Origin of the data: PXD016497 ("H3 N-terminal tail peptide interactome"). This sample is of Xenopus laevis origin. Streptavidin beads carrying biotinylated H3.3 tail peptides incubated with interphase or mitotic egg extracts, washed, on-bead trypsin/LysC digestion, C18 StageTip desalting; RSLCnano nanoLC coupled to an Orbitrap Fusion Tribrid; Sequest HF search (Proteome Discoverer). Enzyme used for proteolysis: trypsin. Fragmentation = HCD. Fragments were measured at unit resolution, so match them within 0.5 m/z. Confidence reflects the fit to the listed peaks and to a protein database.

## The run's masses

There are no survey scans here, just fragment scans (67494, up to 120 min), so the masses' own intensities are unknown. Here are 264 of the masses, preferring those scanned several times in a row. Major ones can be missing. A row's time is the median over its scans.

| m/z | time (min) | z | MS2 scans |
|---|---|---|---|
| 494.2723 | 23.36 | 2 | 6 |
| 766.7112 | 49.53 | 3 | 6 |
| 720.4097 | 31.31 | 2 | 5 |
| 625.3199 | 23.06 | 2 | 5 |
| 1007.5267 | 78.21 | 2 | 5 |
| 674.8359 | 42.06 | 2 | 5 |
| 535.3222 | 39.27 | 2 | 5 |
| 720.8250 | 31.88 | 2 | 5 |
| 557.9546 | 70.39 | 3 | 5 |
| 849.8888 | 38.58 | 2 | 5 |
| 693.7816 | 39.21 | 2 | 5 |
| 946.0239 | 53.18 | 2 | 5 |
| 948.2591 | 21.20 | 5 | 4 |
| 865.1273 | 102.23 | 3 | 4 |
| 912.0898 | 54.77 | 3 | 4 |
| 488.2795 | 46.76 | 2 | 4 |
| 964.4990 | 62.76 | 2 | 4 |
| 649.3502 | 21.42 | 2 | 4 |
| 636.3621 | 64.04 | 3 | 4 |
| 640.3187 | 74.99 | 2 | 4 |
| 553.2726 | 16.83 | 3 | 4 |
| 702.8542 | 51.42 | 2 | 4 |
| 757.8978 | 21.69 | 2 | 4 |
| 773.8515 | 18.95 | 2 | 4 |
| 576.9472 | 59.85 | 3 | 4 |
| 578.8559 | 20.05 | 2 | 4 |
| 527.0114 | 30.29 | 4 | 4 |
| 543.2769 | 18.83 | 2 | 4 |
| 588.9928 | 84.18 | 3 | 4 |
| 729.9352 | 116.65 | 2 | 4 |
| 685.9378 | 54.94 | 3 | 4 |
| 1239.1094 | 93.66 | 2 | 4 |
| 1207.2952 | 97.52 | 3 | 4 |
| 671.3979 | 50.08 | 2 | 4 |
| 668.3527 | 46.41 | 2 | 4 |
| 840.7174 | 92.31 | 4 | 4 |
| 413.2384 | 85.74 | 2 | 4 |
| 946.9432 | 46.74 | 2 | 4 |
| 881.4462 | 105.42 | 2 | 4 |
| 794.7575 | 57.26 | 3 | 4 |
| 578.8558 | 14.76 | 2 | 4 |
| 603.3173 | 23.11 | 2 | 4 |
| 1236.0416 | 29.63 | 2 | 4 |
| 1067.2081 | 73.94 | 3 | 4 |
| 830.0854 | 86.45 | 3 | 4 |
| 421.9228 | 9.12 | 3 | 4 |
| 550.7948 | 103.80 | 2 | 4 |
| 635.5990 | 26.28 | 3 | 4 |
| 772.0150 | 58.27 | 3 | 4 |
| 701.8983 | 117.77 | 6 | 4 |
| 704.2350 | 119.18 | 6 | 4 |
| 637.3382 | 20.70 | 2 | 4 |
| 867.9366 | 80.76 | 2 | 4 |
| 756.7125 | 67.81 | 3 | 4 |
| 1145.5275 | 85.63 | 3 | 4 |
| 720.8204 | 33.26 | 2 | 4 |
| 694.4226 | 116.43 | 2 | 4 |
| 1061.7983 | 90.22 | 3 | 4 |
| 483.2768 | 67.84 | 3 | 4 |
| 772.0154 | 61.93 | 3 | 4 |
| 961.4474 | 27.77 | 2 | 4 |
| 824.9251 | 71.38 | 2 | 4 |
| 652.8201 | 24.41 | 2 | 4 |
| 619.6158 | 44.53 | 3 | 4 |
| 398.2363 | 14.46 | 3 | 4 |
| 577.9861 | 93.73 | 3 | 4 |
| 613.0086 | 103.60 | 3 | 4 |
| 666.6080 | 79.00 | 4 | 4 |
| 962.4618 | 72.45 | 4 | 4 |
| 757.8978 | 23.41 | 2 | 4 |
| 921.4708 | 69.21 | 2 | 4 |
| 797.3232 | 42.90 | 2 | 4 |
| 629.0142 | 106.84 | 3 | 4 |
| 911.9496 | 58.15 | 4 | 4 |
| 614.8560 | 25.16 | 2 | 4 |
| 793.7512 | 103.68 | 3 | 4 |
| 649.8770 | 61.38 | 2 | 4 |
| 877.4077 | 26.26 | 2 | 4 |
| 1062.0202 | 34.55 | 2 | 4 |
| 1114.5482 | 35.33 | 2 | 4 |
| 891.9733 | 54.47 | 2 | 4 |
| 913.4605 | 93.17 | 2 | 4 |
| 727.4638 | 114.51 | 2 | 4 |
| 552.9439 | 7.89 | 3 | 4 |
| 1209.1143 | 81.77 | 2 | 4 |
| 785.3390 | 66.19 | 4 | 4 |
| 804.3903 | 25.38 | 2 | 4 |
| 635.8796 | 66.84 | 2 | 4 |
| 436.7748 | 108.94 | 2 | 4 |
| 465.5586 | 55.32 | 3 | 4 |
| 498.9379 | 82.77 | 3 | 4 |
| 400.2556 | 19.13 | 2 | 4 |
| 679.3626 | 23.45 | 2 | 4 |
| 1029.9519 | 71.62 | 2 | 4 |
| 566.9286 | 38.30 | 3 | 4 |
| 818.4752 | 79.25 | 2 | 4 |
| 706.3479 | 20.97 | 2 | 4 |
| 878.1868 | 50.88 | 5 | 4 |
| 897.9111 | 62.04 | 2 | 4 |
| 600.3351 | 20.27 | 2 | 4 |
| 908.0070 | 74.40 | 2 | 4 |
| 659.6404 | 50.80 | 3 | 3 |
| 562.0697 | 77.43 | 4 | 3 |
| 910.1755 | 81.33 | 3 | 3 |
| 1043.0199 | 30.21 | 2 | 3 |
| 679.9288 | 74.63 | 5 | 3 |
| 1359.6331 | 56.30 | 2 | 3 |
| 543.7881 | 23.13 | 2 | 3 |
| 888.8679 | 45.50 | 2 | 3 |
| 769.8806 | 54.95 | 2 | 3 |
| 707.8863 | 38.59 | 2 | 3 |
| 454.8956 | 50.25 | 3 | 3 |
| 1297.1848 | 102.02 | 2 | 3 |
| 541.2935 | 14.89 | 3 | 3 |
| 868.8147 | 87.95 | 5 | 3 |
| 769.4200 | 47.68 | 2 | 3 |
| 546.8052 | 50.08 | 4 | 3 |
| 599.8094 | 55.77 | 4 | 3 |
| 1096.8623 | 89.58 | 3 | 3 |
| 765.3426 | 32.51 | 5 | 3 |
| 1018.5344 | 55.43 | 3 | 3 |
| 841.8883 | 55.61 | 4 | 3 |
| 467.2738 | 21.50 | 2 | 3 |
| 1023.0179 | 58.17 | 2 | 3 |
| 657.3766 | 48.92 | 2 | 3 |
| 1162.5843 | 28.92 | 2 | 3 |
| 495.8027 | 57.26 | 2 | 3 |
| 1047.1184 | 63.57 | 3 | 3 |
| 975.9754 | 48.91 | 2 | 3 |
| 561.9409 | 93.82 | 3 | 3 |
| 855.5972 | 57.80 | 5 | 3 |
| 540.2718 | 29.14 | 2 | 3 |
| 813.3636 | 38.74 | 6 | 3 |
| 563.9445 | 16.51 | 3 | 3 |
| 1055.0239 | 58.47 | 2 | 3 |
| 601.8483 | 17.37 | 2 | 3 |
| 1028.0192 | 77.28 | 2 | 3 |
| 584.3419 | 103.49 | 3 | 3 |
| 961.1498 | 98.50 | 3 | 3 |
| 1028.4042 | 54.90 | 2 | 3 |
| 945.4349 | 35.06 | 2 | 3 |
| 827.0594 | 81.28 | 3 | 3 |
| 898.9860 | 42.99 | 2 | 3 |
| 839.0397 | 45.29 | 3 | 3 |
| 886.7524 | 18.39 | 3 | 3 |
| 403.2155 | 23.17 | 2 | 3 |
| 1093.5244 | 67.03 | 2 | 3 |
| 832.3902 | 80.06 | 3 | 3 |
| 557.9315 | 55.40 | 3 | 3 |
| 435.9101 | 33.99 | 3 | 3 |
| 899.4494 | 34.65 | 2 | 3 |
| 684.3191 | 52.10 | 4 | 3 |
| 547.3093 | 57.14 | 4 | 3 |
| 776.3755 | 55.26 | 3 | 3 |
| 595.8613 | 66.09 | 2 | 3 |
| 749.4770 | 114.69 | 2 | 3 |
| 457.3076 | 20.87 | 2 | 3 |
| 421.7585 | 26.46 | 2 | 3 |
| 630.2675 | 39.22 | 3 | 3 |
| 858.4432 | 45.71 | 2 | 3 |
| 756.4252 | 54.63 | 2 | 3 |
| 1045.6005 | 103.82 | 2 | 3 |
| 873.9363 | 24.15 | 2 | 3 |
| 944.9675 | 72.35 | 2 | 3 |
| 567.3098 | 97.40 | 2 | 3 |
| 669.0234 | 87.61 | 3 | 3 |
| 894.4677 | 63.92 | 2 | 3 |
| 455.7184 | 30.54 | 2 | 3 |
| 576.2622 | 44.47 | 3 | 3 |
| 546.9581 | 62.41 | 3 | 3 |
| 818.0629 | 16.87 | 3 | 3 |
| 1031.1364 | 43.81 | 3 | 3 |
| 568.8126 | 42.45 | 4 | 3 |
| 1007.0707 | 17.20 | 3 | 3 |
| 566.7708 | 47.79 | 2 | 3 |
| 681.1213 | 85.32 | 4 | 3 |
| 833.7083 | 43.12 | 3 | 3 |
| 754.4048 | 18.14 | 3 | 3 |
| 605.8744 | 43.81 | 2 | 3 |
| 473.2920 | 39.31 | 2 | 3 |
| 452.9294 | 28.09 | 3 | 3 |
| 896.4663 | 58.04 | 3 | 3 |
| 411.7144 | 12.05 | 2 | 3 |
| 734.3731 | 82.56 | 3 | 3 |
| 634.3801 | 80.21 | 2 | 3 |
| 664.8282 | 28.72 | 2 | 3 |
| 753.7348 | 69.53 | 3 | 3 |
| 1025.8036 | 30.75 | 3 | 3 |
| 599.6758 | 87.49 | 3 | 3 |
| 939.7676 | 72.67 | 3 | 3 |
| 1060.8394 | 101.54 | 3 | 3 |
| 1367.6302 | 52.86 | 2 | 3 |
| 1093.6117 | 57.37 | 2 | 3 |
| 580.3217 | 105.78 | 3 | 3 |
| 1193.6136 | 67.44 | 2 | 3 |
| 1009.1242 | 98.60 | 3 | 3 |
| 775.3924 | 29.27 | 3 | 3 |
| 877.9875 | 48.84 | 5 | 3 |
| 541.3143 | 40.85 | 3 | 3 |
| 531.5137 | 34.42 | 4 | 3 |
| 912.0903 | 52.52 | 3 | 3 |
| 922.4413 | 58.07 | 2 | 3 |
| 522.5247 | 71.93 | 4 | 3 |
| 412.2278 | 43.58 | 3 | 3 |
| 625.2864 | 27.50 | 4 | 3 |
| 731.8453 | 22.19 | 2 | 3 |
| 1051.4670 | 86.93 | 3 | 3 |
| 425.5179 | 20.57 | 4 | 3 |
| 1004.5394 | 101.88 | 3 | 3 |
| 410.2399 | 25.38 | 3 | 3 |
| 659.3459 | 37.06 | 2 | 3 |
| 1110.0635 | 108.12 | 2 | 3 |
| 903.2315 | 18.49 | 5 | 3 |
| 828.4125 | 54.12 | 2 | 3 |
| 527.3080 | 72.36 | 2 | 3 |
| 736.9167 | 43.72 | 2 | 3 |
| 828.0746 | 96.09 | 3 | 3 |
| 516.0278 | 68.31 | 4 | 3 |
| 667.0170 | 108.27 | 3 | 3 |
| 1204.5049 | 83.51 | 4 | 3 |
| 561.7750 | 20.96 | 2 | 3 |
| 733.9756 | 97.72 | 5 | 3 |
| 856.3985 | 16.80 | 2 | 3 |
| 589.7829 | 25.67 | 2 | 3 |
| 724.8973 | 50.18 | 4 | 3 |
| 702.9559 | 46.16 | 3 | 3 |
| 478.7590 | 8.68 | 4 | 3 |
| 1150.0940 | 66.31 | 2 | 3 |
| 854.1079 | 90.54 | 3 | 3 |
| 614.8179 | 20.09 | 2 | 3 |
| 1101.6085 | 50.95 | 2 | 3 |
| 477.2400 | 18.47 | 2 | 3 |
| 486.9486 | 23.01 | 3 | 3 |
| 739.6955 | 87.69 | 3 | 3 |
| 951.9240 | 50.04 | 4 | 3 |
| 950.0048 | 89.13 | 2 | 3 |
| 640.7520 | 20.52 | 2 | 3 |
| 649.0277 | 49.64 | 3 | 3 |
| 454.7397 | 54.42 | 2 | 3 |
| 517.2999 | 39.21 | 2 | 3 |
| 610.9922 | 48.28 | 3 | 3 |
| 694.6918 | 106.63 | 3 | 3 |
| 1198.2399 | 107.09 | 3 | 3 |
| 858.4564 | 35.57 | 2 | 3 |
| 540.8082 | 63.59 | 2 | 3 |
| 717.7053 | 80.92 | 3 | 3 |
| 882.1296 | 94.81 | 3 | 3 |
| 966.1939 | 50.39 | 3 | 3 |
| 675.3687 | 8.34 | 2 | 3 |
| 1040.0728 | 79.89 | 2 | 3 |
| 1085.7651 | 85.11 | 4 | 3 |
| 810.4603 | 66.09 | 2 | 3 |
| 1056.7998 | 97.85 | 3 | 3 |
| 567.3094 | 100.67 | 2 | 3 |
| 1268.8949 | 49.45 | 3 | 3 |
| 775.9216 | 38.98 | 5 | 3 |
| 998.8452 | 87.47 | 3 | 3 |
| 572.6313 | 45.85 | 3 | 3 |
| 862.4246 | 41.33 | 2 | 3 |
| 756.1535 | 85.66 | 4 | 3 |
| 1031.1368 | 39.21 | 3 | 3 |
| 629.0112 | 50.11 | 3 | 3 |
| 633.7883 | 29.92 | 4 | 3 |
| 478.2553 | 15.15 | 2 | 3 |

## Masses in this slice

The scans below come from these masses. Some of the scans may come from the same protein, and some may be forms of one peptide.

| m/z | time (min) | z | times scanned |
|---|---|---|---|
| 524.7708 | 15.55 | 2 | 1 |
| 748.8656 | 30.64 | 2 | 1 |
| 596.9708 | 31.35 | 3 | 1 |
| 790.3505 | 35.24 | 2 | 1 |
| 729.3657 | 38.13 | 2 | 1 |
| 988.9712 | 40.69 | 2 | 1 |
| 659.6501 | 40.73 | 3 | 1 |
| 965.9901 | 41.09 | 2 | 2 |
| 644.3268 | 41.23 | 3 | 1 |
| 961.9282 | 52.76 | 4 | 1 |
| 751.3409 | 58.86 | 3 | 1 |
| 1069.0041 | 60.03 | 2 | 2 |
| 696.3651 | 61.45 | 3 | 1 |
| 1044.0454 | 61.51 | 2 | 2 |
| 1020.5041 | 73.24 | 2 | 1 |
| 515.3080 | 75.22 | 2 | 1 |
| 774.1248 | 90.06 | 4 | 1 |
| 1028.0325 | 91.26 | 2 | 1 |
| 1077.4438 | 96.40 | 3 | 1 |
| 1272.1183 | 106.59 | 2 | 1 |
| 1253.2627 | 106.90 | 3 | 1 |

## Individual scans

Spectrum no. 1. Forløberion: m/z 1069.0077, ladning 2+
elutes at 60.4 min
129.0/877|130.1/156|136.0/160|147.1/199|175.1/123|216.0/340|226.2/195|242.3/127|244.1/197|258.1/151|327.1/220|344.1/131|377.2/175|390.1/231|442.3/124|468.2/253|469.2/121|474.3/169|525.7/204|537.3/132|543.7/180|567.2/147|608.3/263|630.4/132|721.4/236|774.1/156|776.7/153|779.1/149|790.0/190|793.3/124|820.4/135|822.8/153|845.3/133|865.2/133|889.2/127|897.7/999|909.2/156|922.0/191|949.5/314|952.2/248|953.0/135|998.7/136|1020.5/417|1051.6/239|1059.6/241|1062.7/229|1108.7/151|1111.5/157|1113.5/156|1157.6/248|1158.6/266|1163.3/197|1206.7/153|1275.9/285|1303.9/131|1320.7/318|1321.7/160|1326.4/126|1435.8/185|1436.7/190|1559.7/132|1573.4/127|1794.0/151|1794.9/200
Fragment ions:
175.1  y1 +R
390.1  y3 +SQ
537.3  y4 +F
608.3  y5 +A
721.4  y6 +L
820.4  y7 +V
949.5  y8 +E
1020.5  y9 +A
1157.6  y10 +H
1320.7  y11 +Y
1435.8  y12 +D
897.7  y15^2 +PNF
216.0  b2 +SQ
344.1  b3 +Q
327.1  b3-17
136.0  imm(Y)
1321.7  y11 iso1
1436.7  y12 iso1
Interpretation: SQQPNFDYHAEVLAFSQR, 99%

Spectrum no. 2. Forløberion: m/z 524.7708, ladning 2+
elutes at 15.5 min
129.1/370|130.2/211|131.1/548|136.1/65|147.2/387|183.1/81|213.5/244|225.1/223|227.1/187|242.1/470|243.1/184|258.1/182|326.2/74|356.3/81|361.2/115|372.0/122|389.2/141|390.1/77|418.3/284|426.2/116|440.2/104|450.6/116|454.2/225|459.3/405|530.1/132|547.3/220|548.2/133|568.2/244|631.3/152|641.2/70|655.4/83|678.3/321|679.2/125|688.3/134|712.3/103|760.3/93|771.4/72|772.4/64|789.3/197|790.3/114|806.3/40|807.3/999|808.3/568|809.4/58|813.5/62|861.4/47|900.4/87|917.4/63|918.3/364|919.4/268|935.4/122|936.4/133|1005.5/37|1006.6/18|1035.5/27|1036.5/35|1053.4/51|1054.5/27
Fragment ions:
147.2  y1 +K
361.2  y3 +TI
418.3  y4 +G
547.3  y5 +E
678.3  y6 +M
807.3  y7 +E
935.4  y8 +Q
242.1  b2 +LQ
631.3  b5 +EME
688.3  b6 +G
789.3  b7 +T
129.1  y1-18
917.4  y8-18
459.3  y8-18^2
225.1  b2-17
771.4  b7-18
679.2  y6 iso1
808.3  y7 iso1
Interpretation: LQEMEGTIK, 99%

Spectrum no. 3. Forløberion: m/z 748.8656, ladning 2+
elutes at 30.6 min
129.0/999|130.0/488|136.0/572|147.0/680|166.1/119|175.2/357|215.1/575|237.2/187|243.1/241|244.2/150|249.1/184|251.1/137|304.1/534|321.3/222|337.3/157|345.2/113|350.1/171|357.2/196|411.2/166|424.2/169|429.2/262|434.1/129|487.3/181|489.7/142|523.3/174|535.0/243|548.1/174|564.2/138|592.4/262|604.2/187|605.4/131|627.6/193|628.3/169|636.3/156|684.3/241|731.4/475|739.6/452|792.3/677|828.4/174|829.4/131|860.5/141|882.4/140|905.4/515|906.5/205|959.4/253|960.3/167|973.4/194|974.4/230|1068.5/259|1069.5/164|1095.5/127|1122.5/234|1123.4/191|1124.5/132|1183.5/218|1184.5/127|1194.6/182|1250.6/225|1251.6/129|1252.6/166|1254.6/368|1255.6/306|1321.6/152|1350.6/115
Fragment ions:
175.2  y1 +R
304.1  y2 +E
604.2  y5 +GKD
792.3  y7 +ST
905.4  y8 +L
1068.5  y9 +Y
535.0  y9^2
1183.5  y10 +D
1254.6  y11 +A
684.3  y12^2 +I
243.1  b2 +EI
429.2  b4 +AD
411.2  b4-18
215.1  a2
564.2  a5
592.4  b5 or y10^2
739.6  parent-18^2
136.0  imm(Y)
906.5  y8 iso1
1069.5  y9 iso1
1184.5  y10 iso1
1255.6  y11 iso1
Interpretation: EIADYLSTGKDER, 99%

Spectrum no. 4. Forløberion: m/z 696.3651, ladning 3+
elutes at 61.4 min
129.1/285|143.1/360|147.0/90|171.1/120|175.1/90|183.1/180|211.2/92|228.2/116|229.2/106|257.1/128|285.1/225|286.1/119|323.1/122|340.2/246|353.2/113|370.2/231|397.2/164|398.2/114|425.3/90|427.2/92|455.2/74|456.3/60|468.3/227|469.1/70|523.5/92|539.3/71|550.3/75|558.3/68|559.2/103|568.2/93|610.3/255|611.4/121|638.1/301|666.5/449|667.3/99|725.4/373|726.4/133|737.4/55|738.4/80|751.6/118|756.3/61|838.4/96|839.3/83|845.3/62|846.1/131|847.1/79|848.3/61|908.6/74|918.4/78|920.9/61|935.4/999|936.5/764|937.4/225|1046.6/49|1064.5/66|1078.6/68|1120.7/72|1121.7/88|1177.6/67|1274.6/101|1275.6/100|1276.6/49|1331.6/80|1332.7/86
Fragment ions:
175.1  y1 +R
425.3  y3 +HL
539.3  y4 +N
610.3  y5 +A
725.4  y6 +D
838.4  y7 +I
935.4  y8 +P
468.3  y8^2
1120.7  y10 +GQ
1177.6  y11 +G
1274.6  y12 +P
638.1  y12^2
1331.6  y13 +G
666.5  y13^2
751.6  y15^2 +GL
845.3  y17^2 +GM
171.1  b2 +GL
228.2  b3 +G
285.1  b4 +G
455.2  b6 +IG
756.3  b9 +MGL
918.4  y8-17
1046.6  y9-17
738.4  b9-18
143.1  a2
370.2  a5
427.2  a6
611.4  y5 iso1
726.4  y6 iso1
936.5  y8 iso1
1275.6  y12 iso1
Interpretation: GLGGIGMGLGPGGQPIDANHLR, 99%

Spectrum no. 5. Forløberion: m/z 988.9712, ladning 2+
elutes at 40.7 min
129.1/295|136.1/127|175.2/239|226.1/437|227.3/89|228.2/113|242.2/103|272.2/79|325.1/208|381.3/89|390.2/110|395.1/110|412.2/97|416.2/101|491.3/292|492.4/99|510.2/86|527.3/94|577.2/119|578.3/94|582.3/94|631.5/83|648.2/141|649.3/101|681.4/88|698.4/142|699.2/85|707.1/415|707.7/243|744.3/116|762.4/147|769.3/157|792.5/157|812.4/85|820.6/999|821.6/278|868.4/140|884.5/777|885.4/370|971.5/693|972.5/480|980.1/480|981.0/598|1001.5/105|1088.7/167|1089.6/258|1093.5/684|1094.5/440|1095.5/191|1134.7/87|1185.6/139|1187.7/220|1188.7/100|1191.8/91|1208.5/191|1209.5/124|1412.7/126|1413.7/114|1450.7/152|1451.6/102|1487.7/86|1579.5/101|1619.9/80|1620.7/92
Fragment ions:
175.2  y1 +R
491.3  y4 +AMN
792.5  y7 +TAE
1093.5  y10 +ATE
1208.5  y11 +D
1450.7  y13 +LE
868.4  y15^2 +RE
242.2  b2 +LQ
527.3  b4 +RE
769.3  b6 +LE
884.5  b7 +D
1185.6  b10 +ATE
272.2  y2-17
381.3  b3-17
980.1  parent-18^2
981.0  parent-17^2
492.4  y4 iso1
885.4  b7 iso1
1094.5  y10 iso1
1209.5  y11 iso1
1451.6  y13 iso1
Interpretation: LQRELEDATETAEAMNR, 99%

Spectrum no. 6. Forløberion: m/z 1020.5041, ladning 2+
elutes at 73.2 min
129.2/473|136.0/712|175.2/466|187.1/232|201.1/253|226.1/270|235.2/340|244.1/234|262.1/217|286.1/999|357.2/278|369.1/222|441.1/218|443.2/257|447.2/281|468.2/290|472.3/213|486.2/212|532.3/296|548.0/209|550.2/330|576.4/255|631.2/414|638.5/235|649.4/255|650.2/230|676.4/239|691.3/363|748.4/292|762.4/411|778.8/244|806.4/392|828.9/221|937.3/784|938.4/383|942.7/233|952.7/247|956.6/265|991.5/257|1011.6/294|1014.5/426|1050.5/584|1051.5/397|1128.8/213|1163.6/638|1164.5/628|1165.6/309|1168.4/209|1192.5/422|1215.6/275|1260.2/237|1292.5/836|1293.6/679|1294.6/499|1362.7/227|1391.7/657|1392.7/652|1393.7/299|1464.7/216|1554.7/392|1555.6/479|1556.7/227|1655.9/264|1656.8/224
Fragment ions:
175.2  y1 +R
262.1  y2 +S
447.2  y4 +GK
576.4  y5 +E
691.3  y6 +D
806.4  y7 +D
937.3  y8 +M
1050.5  y9 +L
1163.6  y10 +L
1292.5  y11 +E
1391.7  y12 +V
1554.7  y13 +Y
1655.9  y14 +T
828.9  y14^2
942.7  y16^2 +EV
286.1  b3 +VGE
486.2  b5 +VT
649.4  b6 +Y
748.4  b7 +V
1464.7  b13
244.1  y2-18
468.2  b5-18
631.2  b6-18
129.2  a2
357.2  a4
1011.6  parent-18^2
136.0  imm(Y)
938.4  y8 iso1
1051.5  y9 iso1
1293.6  y11 iso1
1392.7  y12 iso1
1656.8  y14 iso1
Interpretation: VGEVTYVELLMDDEGKSR, 99%

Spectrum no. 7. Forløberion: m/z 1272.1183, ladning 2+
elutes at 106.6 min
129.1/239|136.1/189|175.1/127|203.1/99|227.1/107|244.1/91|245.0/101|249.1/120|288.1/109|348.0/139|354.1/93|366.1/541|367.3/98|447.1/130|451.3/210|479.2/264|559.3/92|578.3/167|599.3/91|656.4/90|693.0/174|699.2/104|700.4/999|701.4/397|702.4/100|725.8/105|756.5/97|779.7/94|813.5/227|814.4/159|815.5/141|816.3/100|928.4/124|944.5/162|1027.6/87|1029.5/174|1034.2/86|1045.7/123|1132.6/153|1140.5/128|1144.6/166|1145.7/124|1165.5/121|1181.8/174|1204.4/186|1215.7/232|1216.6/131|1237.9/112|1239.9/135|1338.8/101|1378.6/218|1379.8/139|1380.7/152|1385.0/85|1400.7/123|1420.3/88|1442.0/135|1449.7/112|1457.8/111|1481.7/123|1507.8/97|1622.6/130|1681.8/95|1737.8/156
Fragment ions:
288.1  y2 +IR
700.4  y6
813.5  y7 +I
928.4  y8 +D
1029.5  y9 +T
1144.6  y10 +D
1215.7  y11 +A
1378.6  y12 +Y
1507.8  y13 +E
1622.6  y14 +D
1737.8  y15 +D
203.1  b2 +MA
366.1  b3 +Y
479.2  b4 +I
578.3  b5 +V
1165.5  b10
348.0  b3-18
451.3  a4
175.1  y1 or a2
136.1  imm(Y)
367.3  b3 iso1
701.4  y6 iso1
1145.7  y10 iso1
1216.6  y11 iso1
1379.8  y12 iso1
Interpretation: MAYIVDLDDEYADTDIPTTLIR, 99%

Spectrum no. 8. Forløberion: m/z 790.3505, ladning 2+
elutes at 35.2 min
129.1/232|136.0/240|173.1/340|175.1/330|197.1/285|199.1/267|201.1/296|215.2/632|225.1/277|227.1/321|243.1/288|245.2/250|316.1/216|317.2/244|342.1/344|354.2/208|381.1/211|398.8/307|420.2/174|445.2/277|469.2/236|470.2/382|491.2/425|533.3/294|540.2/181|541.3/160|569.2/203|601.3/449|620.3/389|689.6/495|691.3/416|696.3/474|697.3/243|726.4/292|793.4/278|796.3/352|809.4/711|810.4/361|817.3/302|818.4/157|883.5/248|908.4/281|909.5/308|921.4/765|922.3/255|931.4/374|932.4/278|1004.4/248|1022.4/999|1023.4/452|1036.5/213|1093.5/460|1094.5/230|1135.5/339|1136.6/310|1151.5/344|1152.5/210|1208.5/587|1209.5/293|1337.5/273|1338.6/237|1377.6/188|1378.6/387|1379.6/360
Relative to scan 5, the neutral mass is about 397.24 Da lighter. Shared peaks include that scan's y1, y4, y10 and y11.
Fragment ions:
175.1  y1 +R
420.2  y3 +MN
491.2  y4 +A
620.3  y5 +E
691.3  y6 +A
921.4  y8 +ET
1022.4  y9 +T
1093.5  y10 +A
1208.5  y11 +D
1337.5  y12 +E
243.1  b2 +EL
1004.4  y9-18
225.1  b2-18
354.2  b3-18
469.2  b4-18
540.2  b5-18
215.2  a2
1377.6  a13
922.3  y8 iso1
1023.4  y9 iso1
1094.5  y10 iso1
1209.5  y11 iso1
1338.6  y12 iso1
Interpretation: ELEDATETAEAMNR, 99%

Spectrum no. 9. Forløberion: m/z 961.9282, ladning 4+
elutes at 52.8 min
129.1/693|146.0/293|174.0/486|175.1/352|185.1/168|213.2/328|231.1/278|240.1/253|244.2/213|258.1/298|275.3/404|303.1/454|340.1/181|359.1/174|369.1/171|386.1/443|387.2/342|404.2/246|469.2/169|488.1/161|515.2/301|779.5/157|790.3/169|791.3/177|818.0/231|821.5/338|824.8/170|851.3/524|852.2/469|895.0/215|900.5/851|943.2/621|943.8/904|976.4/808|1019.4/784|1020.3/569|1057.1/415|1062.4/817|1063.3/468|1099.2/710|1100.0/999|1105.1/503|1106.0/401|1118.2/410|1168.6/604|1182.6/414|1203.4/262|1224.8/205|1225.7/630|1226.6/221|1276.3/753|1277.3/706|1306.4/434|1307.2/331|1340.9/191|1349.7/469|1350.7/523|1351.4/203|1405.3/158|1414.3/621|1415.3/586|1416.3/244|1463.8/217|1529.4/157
Fragment ions:
1118.2  y19^2
1168.6  y20^2 +T
779.5  y20^3
1225.7  y21^2 +N
1276.3  y22^2 +T
851.3  y22^3
1349.7  y23^2 +F
1414.3  y24^2 +E
943.2  y24^3
1463.8  y25^2 +V
976.4  y25^3
1062.4  y27^3 +EE
1105.1  y28^3 +Q
174.0  b1 +[Acetyl]-M
404.2  b3 +ET
790.3  b6 +EQE
386.1  b3-18
515.2  b4-18
146.0  a1
275.3  a2
303.1  y2 or b2
1019.4  y26^3 or y8-17
1405.3  b24^2 or y24-18^2
Interpretation: [Acetyl]-METEQEEVEFTNTEANGKRPAEDMEEEQAFKR, 90%

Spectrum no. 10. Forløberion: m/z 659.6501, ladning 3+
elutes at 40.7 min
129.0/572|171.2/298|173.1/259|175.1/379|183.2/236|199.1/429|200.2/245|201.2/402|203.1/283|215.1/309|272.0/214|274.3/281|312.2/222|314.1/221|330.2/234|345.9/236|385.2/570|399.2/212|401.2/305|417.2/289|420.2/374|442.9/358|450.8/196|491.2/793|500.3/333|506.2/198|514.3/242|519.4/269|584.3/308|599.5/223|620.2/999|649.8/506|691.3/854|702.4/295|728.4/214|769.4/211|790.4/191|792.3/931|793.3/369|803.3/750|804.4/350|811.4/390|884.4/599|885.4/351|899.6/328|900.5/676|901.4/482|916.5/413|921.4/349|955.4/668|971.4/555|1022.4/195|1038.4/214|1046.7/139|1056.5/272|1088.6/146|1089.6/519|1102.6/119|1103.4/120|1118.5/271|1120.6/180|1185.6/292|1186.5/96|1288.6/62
Same neutral mass as scan 5, in a different charge state and at about the same time. Recurring here: that scan's b6, b7, b10, y1, y4 and y7.
Fragment ions:
175.1  y1 +R
420.2  y3 +MN
491.2  y4 +A
620.2  y5 +E
691.3  y6 +A
792.3  y7 +T
921.4  y8 +E
1022.4  y9 +T
790.4  y14^2
769.4  b6
385.2  b6^2
884.4  b7 +D
442.9  b7^2
955.4  b8 +A
1056.5  b9 +T
1185.6  b10 +E
272.0  y2-17
1038.4  b9-18
793.3  y7 iso1
885.4  b7 iso1
1186.5  b10 iso1
Interpretation: LQRELEDATETAEAMNR, 99%

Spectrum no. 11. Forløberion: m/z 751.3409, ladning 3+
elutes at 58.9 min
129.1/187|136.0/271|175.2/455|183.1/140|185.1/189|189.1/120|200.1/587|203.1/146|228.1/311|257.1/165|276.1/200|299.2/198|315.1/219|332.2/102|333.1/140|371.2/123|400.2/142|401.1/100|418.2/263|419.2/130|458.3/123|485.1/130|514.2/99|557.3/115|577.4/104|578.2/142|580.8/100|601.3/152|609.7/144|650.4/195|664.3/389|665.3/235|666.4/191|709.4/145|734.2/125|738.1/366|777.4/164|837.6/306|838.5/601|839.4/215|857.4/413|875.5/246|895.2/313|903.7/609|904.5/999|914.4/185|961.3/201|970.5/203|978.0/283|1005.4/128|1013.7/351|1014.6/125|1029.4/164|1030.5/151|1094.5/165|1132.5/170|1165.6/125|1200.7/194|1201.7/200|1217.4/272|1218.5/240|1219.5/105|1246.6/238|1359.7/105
Fragment ions:
175.2  y1 +R
577.4  y5
664.3  y6 +S
777.4  y7 +I
914.4  y8 +H
1029.4  y9 +D
580.8  y10^2 +M
1217.4  y11 +G
609.7  y11^2
709.4  y13^2 +SL
738.1  y14^2 +G
875.5  y17^2 +SGM
903.7  y18^2 +G
189.1  b2 +MG
276.1  b3 +S
333.1  b4 +G
838.5  b18^2
315.1  b4-18
485.1  b6-18
418.2  a5 or b10^2
1218.5  y11 iso1
Interpretation: MGSGIGSGMGSLGMDHISSSIDR, 99%

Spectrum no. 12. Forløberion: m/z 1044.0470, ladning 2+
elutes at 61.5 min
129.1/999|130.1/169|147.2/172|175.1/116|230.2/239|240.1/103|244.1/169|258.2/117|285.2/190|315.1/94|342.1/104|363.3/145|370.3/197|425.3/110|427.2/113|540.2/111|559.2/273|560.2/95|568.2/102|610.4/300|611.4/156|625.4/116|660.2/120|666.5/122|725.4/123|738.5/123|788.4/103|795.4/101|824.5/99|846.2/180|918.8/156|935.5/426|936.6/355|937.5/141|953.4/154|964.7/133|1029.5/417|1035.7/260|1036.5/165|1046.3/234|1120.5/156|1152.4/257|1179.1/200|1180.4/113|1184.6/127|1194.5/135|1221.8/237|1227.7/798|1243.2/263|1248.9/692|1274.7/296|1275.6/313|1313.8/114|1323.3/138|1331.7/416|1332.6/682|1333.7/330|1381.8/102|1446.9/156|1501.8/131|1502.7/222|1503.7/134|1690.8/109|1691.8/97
Same neutral mass as scan 4, at another charge and at about the same time. Recurring here: that scan's y3, y5, y6, y8, y10, y12, y13 and y13^2.
Fragment ions:
175.1  y1 +R
425.3  y3 +HL
610.4  y5 +AN
725.4  y6 +D
935.5  y8 +PI
1120.5  y10 +GQ
1274.7  y12 +PG
1331.7  y13 +G
666.5  y13^2
1501.8  y15 +GL
285.2  b4
1152.4  b14
1313.8  y13-18
568.2  b7-18
738.5  b9-18
795.4  b10-18
370.3  a5
427.2  a6
611.4  y5 iso1
Interpretation: GLGGIGMGLGPGGQPIDANHLR, 90%

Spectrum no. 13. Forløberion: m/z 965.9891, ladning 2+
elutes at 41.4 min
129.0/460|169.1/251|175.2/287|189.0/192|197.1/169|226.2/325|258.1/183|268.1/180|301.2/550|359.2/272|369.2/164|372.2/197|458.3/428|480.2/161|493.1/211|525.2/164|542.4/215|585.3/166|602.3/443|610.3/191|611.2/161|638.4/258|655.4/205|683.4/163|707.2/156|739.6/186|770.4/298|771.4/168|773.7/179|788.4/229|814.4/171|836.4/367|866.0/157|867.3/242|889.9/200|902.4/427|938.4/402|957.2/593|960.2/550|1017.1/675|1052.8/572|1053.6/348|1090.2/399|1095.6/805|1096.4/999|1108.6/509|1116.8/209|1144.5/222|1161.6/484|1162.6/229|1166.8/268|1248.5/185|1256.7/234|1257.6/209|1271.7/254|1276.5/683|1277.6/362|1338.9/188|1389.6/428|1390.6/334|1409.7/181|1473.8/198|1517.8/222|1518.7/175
Fragment ions:
175.2  y1 +R
602.3  y5
788.4  y7 +AD
902.4  y8 +N
1161.6  y10 +QM
1276.5  y11 +D
1389.6  y12 +I
1517.8  y13 +Q
301.2  b3 +KAT
542.4  b5 +LQ
655.4  b6 +I
770.4  b7 +D
814.4  b15^2
585.3  y5-17
1144.5  y10-17
525.2  b5-17
638.4  b6-17
957.2  parent-18^2
771.4  b7 iso1
1162.6  y10 iso1
1277.6  y11 iso1
1390.6  y12 iso1
1518.7  y13 iso1
Interpretation: KATLQIDQMNADLNAER, 99%

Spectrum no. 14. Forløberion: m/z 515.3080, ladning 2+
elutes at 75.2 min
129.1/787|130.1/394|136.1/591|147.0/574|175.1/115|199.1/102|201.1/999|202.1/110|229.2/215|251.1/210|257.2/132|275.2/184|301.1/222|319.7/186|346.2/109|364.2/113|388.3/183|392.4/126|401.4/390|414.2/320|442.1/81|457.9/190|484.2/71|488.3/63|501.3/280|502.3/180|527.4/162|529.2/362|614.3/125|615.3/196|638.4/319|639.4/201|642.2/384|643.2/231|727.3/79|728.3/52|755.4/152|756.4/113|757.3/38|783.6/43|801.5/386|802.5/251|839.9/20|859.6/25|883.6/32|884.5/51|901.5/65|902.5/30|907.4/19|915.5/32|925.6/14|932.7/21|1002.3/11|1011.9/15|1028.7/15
Fragment ions:
147.0  y1 +K
275.2  y2 +K
388.3  y3 +I
501.3  y4 +L
251.1  y4^2
638.4  y5 +H
319.7  y5^2
801.5  y6 +Y
401.4  y6^2
457.9  y7^2 +L
229.2  b2 +DL
529.2  b4 +YH
642.2  b5 +L
755.4  b6 +I
883.6  b7 +K
129.1  y1-18
257.2  y2-18
484.2  y4-17
201.1  a2
364.2  a3
727.3  a6
136.1  imm(Y)
802.5  y6 iso1
Interpretation: DLYHLIKK, 98%

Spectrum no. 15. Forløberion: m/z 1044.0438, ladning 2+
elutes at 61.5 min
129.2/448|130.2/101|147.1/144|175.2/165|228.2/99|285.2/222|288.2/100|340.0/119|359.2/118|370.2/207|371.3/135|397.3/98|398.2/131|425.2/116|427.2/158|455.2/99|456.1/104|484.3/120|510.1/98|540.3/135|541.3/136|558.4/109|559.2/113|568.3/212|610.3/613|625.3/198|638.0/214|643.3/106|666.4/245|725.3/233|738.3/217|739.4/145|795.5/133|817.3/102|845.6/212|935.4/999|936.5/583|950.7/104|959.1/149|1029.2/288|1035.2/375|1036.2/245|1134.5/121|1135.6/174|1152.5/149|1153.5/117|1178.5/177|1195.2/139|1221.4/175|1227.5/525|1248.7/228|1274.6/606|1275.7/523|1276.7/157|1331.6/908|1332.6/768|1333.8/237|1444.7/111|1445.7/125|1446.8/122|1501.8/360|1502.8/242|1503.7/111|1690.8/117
The same neutral mass as scan 4, in a different charge state and at about the same time. The peaks in common include scan 4's y5, y6, y8, y12, y12^2, y13, y13^2 and y17^2.
Fragment ions:
175.2  y1 +R
288.2  y2 +L
425.2  y3 +H
610.3  y5 +AN
725.3  y6 +D
935.4  y8 +PI
1274.6  y12
638.0  y12^2
1331.6  y13 +G
666.4  y13^2
1444.7  y14 +L
1501.8  y15 +G
817.3  y16^2 +M
845.6  y17^2 +G
959.1  y20^2 +GGI
228.2  b3 +GLG
285.2  b4 +G
398.2  b5 +I
455.2  b6 +G
643.3  b8 +MG
1152.5  b14
568.3  b7-18
625.3  b8-18
738.3  b9-18
1134.5  b14-18
1135.6  b14-17
370.2  a5
427.2  a6
1035.2  parent-18^2
936.5  y8 iso1
1153.5  b14 iso1
1275.7  y12 iso1
1332.6  y13 iso1
1445.7  y14 iso1
1502.8  y15 iso1
Interpretation: GLGGIGMGLGPGGQPIDANHLR, 99%

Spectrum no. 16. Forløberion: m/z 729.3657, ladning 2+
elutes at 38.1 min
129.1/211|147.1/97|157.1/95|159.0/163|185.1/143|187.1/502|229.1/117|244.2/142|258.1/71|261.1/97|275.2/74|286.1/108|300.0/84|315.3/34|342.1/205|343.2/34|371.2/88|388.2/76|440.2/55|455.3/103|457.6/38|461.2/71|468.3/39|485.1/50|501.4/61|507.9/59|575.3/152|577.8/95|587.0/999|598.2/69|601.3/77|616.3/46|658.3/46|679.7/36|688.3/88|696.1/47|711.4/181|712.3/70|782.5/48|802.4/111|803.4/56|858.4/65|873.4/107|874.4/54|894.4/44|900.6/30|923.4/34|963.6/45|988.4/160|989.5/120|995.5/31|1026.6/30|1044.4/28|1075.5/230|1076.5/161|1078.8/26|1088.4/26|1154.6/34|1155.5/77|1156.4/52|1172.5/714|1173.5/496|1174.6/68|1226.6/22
Fragment ions:
147.1  y1 +K
261.1  y2 +N
461.2  y4 +SI
575.3  y5 +N
688.3  y6 +L
802.4  y7 +N
873.4  y8 +A
988.4  y9 +D
1075.5  y10 +S
1172.5  y11 +P
587.0  y11^2
187.1  b2 +DA
286.1  b3 +V
129.1  y1-18
1154.6  y11-18
1155.5  y11-17
577.8  y11-18^2
159.0  a2
258.1  a3
803.4  y7 iso1
874.4  y8 iso1
989.5  y9 iso1
1076.5  y10 iso1
1156.4  y11-17 iso1
1173.5  y11 iso1
Interpretation: DAVPSDANLNSINK, 99%

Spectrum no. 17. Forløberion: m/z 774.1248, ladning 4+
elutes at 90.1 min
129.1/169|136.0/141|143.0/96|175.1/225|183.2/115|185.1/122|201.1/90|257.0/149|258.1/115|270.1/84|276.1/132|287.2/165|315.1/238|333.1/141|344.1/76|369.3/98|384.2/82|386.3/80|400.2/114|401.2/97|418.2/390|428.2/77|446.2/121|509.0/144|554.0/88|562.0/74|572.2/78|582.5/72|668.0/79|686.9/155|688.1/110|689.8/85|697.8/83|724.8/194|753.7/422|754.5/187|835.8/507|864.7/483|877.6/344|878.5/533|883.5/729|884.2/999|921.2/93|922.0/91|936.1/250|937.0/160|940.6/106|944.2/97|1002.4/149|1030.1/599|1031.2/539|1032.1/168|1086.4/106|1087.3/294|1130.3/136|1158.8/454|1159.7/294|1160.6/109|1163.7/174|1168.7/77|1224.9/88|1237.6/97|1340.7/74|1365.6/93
Against scan 11, this peptide measures about 841.47 Da heavier. Recurring here: scan 11's b3, b4 and y1. Shifted by that mass, divided by the ion's charge: scan 11's y11^2 to 1030.1 (y19^2 here), y13^2 to 1130.3 (y21^2 here), y14^2 to 1158.8 (y22^2 here).
Fragment ions:
175.1  y1 +R
509.0  y9^2
878.5  y16^2
936.1  y17^2 +D
668.0  y18^3 +M
1030.1  y19^2 +G
1086.4  y20^2 +L
724.8  y20^3
1130.3  y21^2 +S
1158.8  y22^2 +G
835.8  y24^3 +GM
864.7  y25^3 +S
883.5  y26^3 +G
276.1  b3 +MGS
333.1  b4 +G
446.2  b5 +I
386.3  y3-17
315.1  b4-18
428.2  b5-18
572.2  b7-18
418.2  b10^2 or a5
753.7  y14^2 or y21^3
Interpretation: MGSGIGSGMGSLGMDHISSSIDRIVASSLDR, 90%

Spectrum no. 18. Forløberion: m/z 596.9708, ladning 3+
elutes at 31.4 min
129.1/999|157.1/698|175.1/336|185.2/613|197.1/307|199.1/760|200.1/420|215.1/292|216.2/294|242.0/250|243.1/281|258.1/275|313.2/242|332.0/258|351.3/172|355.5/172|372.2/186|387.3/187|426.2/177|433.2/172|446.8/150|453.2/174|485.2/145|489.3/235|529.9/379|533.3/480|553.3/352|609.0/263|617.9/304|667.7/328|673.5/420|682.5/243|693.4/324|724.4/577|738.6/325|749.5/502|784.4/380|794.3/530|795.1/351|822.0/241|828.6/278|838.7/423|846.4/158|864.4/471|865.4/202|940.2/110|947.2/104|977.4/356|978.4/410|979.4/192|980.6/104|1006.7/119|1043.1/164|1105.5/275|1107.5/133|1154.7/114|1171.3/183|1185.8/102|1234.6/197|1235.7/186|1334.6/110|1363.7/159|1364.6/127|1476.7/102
Fragment ions:
175.1  y1 +R
533.3  y4 +TKE
749.5  y6 +SE
864.4  y7 +D
977.4  y8 +L
489.3  y8^2
1105.5  y9 +Q
553.3  y9^2
1234.6  y10 +E
617.9  y10^2
1363.7  y11 +E
682.5  y11^2
1476.7  y12 +L
738.6  y12^2
838.7  y14^2 +AQ
185.2  b2 +IA
313.2  b3 +Q
426.2  b4 +L
846.4  y7-18
609.0  y10-18^2
157.1  a2 or y1-18
865.4  y7 iso1
1235.7  y10 iso1
1364.6  y11 iso1
Interpretation: IAQLEEQLDSETKER, 99%

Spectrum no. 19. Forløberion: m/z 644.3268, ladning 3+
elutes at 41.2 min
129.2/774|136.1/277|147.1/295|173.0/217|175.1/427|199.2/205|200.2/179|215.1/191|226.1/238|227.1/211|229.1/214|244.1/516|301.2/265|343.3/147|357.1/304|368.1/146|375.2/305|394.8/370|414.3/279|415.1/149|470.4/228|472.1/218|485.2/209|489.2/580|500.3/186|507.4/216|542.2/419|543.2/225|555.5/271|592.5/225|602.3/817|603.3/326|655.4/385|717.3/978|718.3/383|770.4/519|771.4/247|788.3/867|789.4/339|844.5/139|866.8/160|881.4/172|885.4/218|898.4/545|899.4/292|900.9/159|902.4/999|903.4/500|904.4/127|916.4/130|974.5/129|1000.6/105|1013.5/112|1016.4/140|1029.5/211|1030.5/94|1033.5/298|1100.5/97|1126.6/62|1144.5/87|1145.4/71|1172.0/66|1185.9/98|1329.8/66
Same neutral mass as scan 13, in a different charge state and at about the same time. Shared peaks include that scan's b3, b5, b6, b7, y1, y5, y7 and y8.
Fragment ions:
175.1  y1 +R
375.2  y3 +AE
489.2  y4 +N
602.3  y5 +L
717.3  y6 +D
788.3  y7 +A
394.8  y7^2
902.4  y8 +N
1033.5  y9 +M
866.8  y15^2
301.2  b3 +KAT
414.3  b4 +L
542.2  b5 +Q
655.4  b6 +I
770.4  b7 +D
898.4  b8 +Q
1029.5  b9 +M
1329.8  b12 +NAD
472.1  y4-17
885.4  y8-17
1016.4  y9-17
1126.6  b10-17
603.3  y5 iso1
718.3  y6 iso1
771.4  b7 iso1
789.4  y7 iso1
899.4  b8 iso1
903.4  y8 iso1
1030.5  b9 iso1
Interpretation: KATLQIDQMNADLNAER, 99%

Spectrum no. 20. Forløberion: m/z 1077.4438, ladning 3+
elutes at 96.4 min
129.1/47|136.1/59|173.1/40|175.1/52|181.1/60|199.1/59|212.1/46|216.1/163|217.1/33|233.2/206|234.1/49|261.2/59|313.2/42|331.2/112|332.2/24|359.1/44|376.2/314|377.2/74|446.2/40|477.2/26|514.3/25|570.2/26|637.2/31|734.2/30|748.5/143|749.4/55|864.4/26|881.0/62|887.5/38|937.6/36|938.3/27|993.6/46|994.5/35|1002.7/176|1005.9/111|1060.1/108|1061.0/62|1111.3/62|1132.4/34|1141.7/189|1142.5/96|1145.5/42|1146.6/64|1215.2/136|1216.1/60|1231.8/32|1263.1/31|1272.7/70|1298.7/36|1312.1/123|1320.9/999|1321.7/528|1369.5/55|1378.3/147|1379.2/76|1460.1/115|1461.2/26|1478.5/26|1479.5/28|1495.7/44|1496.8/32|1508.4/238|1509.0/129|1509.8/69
Fragment ions:
175.1  y1 +R
331.2  y2 +R
446.2  y3 +D
1495.7  y12
748.5  y12^2
887.5  y14^2 +YD
1002.7  y16^2 +ET
1060.1  y17^2 +D
1141.7  y18^2 +Y
1215.2  y19^2 +F
1320.9  y21^2 +PN
1378.3  y22^2 +D
1460.1  y23^2 +Y
1508.4  y24^2 +P
1005.9  y24^3
216.1  b2 +SQ
199.1  b2-17
136.1  imm(Y)
1496.8  y12 iso1
Interpretation: SQPYDPNFYDETYDYGGFTMMFDDRR, 99%

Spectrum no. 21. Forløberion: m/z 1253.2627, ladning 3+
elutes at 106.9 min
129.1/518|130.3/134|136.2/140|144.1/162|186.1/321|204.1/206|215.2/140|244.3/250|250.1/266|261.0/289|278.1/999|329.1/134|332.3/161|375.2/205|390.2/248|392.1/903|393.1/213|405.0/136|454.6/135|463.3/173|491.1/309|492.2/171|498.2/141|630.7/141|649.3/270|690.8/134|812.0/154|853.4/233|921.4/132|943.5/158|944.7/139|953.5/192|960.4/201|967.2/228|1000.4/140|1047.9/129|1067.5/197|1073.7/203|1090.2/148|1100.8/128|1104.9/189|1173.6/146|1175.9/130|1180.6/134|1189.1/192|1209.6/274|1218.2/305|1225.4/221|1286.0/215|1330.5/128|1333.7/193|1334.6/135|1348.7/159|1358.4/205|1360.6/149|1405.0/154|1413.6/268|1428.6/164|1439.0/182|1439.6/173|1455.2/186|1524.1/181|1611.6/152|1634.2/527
Fragment ions:
332.3  y3 +GKK
649.3  y6 +SDD
853.4  y8 +GF
1067.5  y10 +DV
1180.6  y11 +I
967.2  y19^2
1439.0  y28^2
278.1  b2 +NY
392.1  b3 +N
491.1  b4 +V
129.1  y1-18
261.0  b2-17
960.4  b8-17
1360.6  b12-17
250.1  a2
136.2  imm(Y)
393.1  b3 iso1
Interpretation: NYNVPYEPDSVVMSEVPAGVEADLIDVGFSDDGKK selected as M+2, 90%

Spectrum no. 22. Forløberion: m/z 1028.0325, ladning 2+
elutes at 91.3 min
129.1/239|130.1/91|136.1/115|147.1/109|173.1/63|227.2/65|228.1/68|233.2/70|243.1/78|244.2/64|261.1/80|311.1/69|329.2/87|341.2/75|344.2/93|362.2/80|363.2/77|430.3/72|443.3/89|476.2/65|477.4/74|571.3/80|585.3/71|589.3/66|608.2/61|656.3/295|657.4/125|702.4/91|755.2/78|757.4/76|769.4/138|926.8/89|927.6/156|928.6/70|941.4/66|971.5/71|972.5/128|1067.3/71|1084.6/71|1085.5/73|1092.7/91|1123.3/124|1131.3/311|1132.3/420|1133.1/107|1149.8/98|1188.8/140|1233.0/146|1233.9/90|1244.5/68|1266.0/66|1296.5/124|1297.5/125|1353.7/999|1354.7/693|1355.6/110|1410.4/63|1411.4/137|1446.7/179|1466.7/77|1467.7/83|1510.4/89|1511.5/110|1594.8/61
Fragment ions:
656.3  y6
769.4  y7 +L
1353.7  y12
1466.7  y13 +I
1594.8  y14 +Q
971.5  y17^2 +FTV
261.1  b2 +IF
362.2  b3 +T
589.3  b5 +VQ
702.4  b6 +I
243.1  b2-18
344.2  b3-18
443.3  b4-18
571.3  b5-18
233.2  a2
657.4  y6 iso1
1354.7  y12 iso1
1467.7  y13 iso1
Interpretation: IFTVQIPEDQDLPPVMGR, 99%

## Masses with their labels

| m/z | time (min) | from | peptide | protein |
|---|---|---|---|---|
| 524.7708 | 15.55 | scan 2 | LQEMEGTIK | myh9.S |
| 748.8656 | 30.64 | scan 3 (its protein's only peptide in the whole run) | EIADYLSTGKDER | ist1.L (rests on one peptide) |
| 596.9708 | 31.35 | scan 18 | IAQLEEQLDSETKER | myh9.S |
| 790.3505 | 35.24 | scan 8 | ELEDATETAEAMNR | myh9.S |
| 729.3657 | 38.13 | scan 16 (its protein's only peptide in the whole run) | DAVPSDANLNSINK | Serine/threonine-protein phosphatase (A0A974DXI6) (rests on one peptide) |
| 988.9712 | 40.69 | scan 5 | LQRELEDATETAEAMNR | myh9.S |
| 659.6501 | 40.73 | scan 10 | LQRELEDATETAEAMNR | myh9.S |
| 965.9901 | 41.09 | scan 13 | KATLQIDQMNADLNAER | myh9.S |
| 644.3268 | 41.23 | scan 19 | KATLQIDQMNADLNAER | myh9.S |
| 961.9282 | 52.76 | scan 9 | [Acetyl]-METEQEEVEFTNTEANGKRPAEDMEEEQAFKR | hnrnpk.S |
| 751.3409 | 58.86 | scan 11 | MGSGIGSGMGSLGMDHISSSIDR | hnrnpm.L |
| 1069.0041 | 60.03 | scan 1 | SQQPNFDYHAEVLAFSQR | Large ribosomal subunit protein mL44 (A0A974CUA1) |
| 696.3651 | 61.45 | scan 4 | GLGGIGMGLGPGGQPIDANHLR | hnrnpm.L |
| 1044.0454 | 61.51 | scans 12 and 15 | GLGGIGMGLGPGGQPIDANHLR | hnrnpm.L |
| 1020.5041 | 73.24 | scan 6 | VGEVTYVELLMDDEGKSR | hnrnpm.L |
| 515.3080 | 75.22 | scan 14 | DLYHLIKK | rps13 |
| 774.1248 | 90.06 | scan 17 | MGSGIGSGMGSLGMDHISSSIDRIVASSLDR | hnrnpm.L |
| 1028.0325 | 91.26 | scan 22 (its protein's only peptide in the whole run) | IFTVQIPEDQDLPPVMGR | Nucleoporin NUP42 (A0A8J1MNF2) (rests on one peptide) |
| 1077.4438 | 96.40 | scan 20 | SQPYDPNFYDETYDYGGFTMMFDDRR | a variant or close relative of hnrnpk.S |
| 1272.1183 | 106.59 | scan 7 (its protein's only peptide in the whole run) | MAYIVDLDDEYADTDIPTTLIR | ik.L (rests on one peptide) |
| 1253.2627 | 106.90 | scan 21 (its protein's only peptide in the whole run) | NYNVPYEPDSVVMSEVPAGVEADLIDVGFSDDGKK selected as M+2 | ist1.L (rests on one peptide) |

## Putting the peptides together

- Scans 2, 5, 8, 10, 13, 18 and 19: 5 peptides of Myosin-9 (myh9.S, A0A1L8GGP5). These scans cover residues 1754-1770, 1794-1802, 1816-1830 and 1896-1912 of its 1960 residues.
- Scans 3 and 21: 2 peptides of IST1 homolog (ist1.L, A0A1L8GKU1). These scans cover residues 39-51 and 172-206 of its 359 residues.
- Scans 4, 6, 11, 12, 15 and 17: 4 peptides of Heterogeneous nuclear ribonucleoprotein M isoform X1 (hnrnpm.L, A0A1L8HW32). These scans cover residues 95-112, 337-358 and 486-516 of its 742 residues.
- Scans 9 and 20: 2 peptides of Heterogeneous nuclear ribonucleoprotein K (hnrnpk.S, Q7ZXK8) or of its close relatives.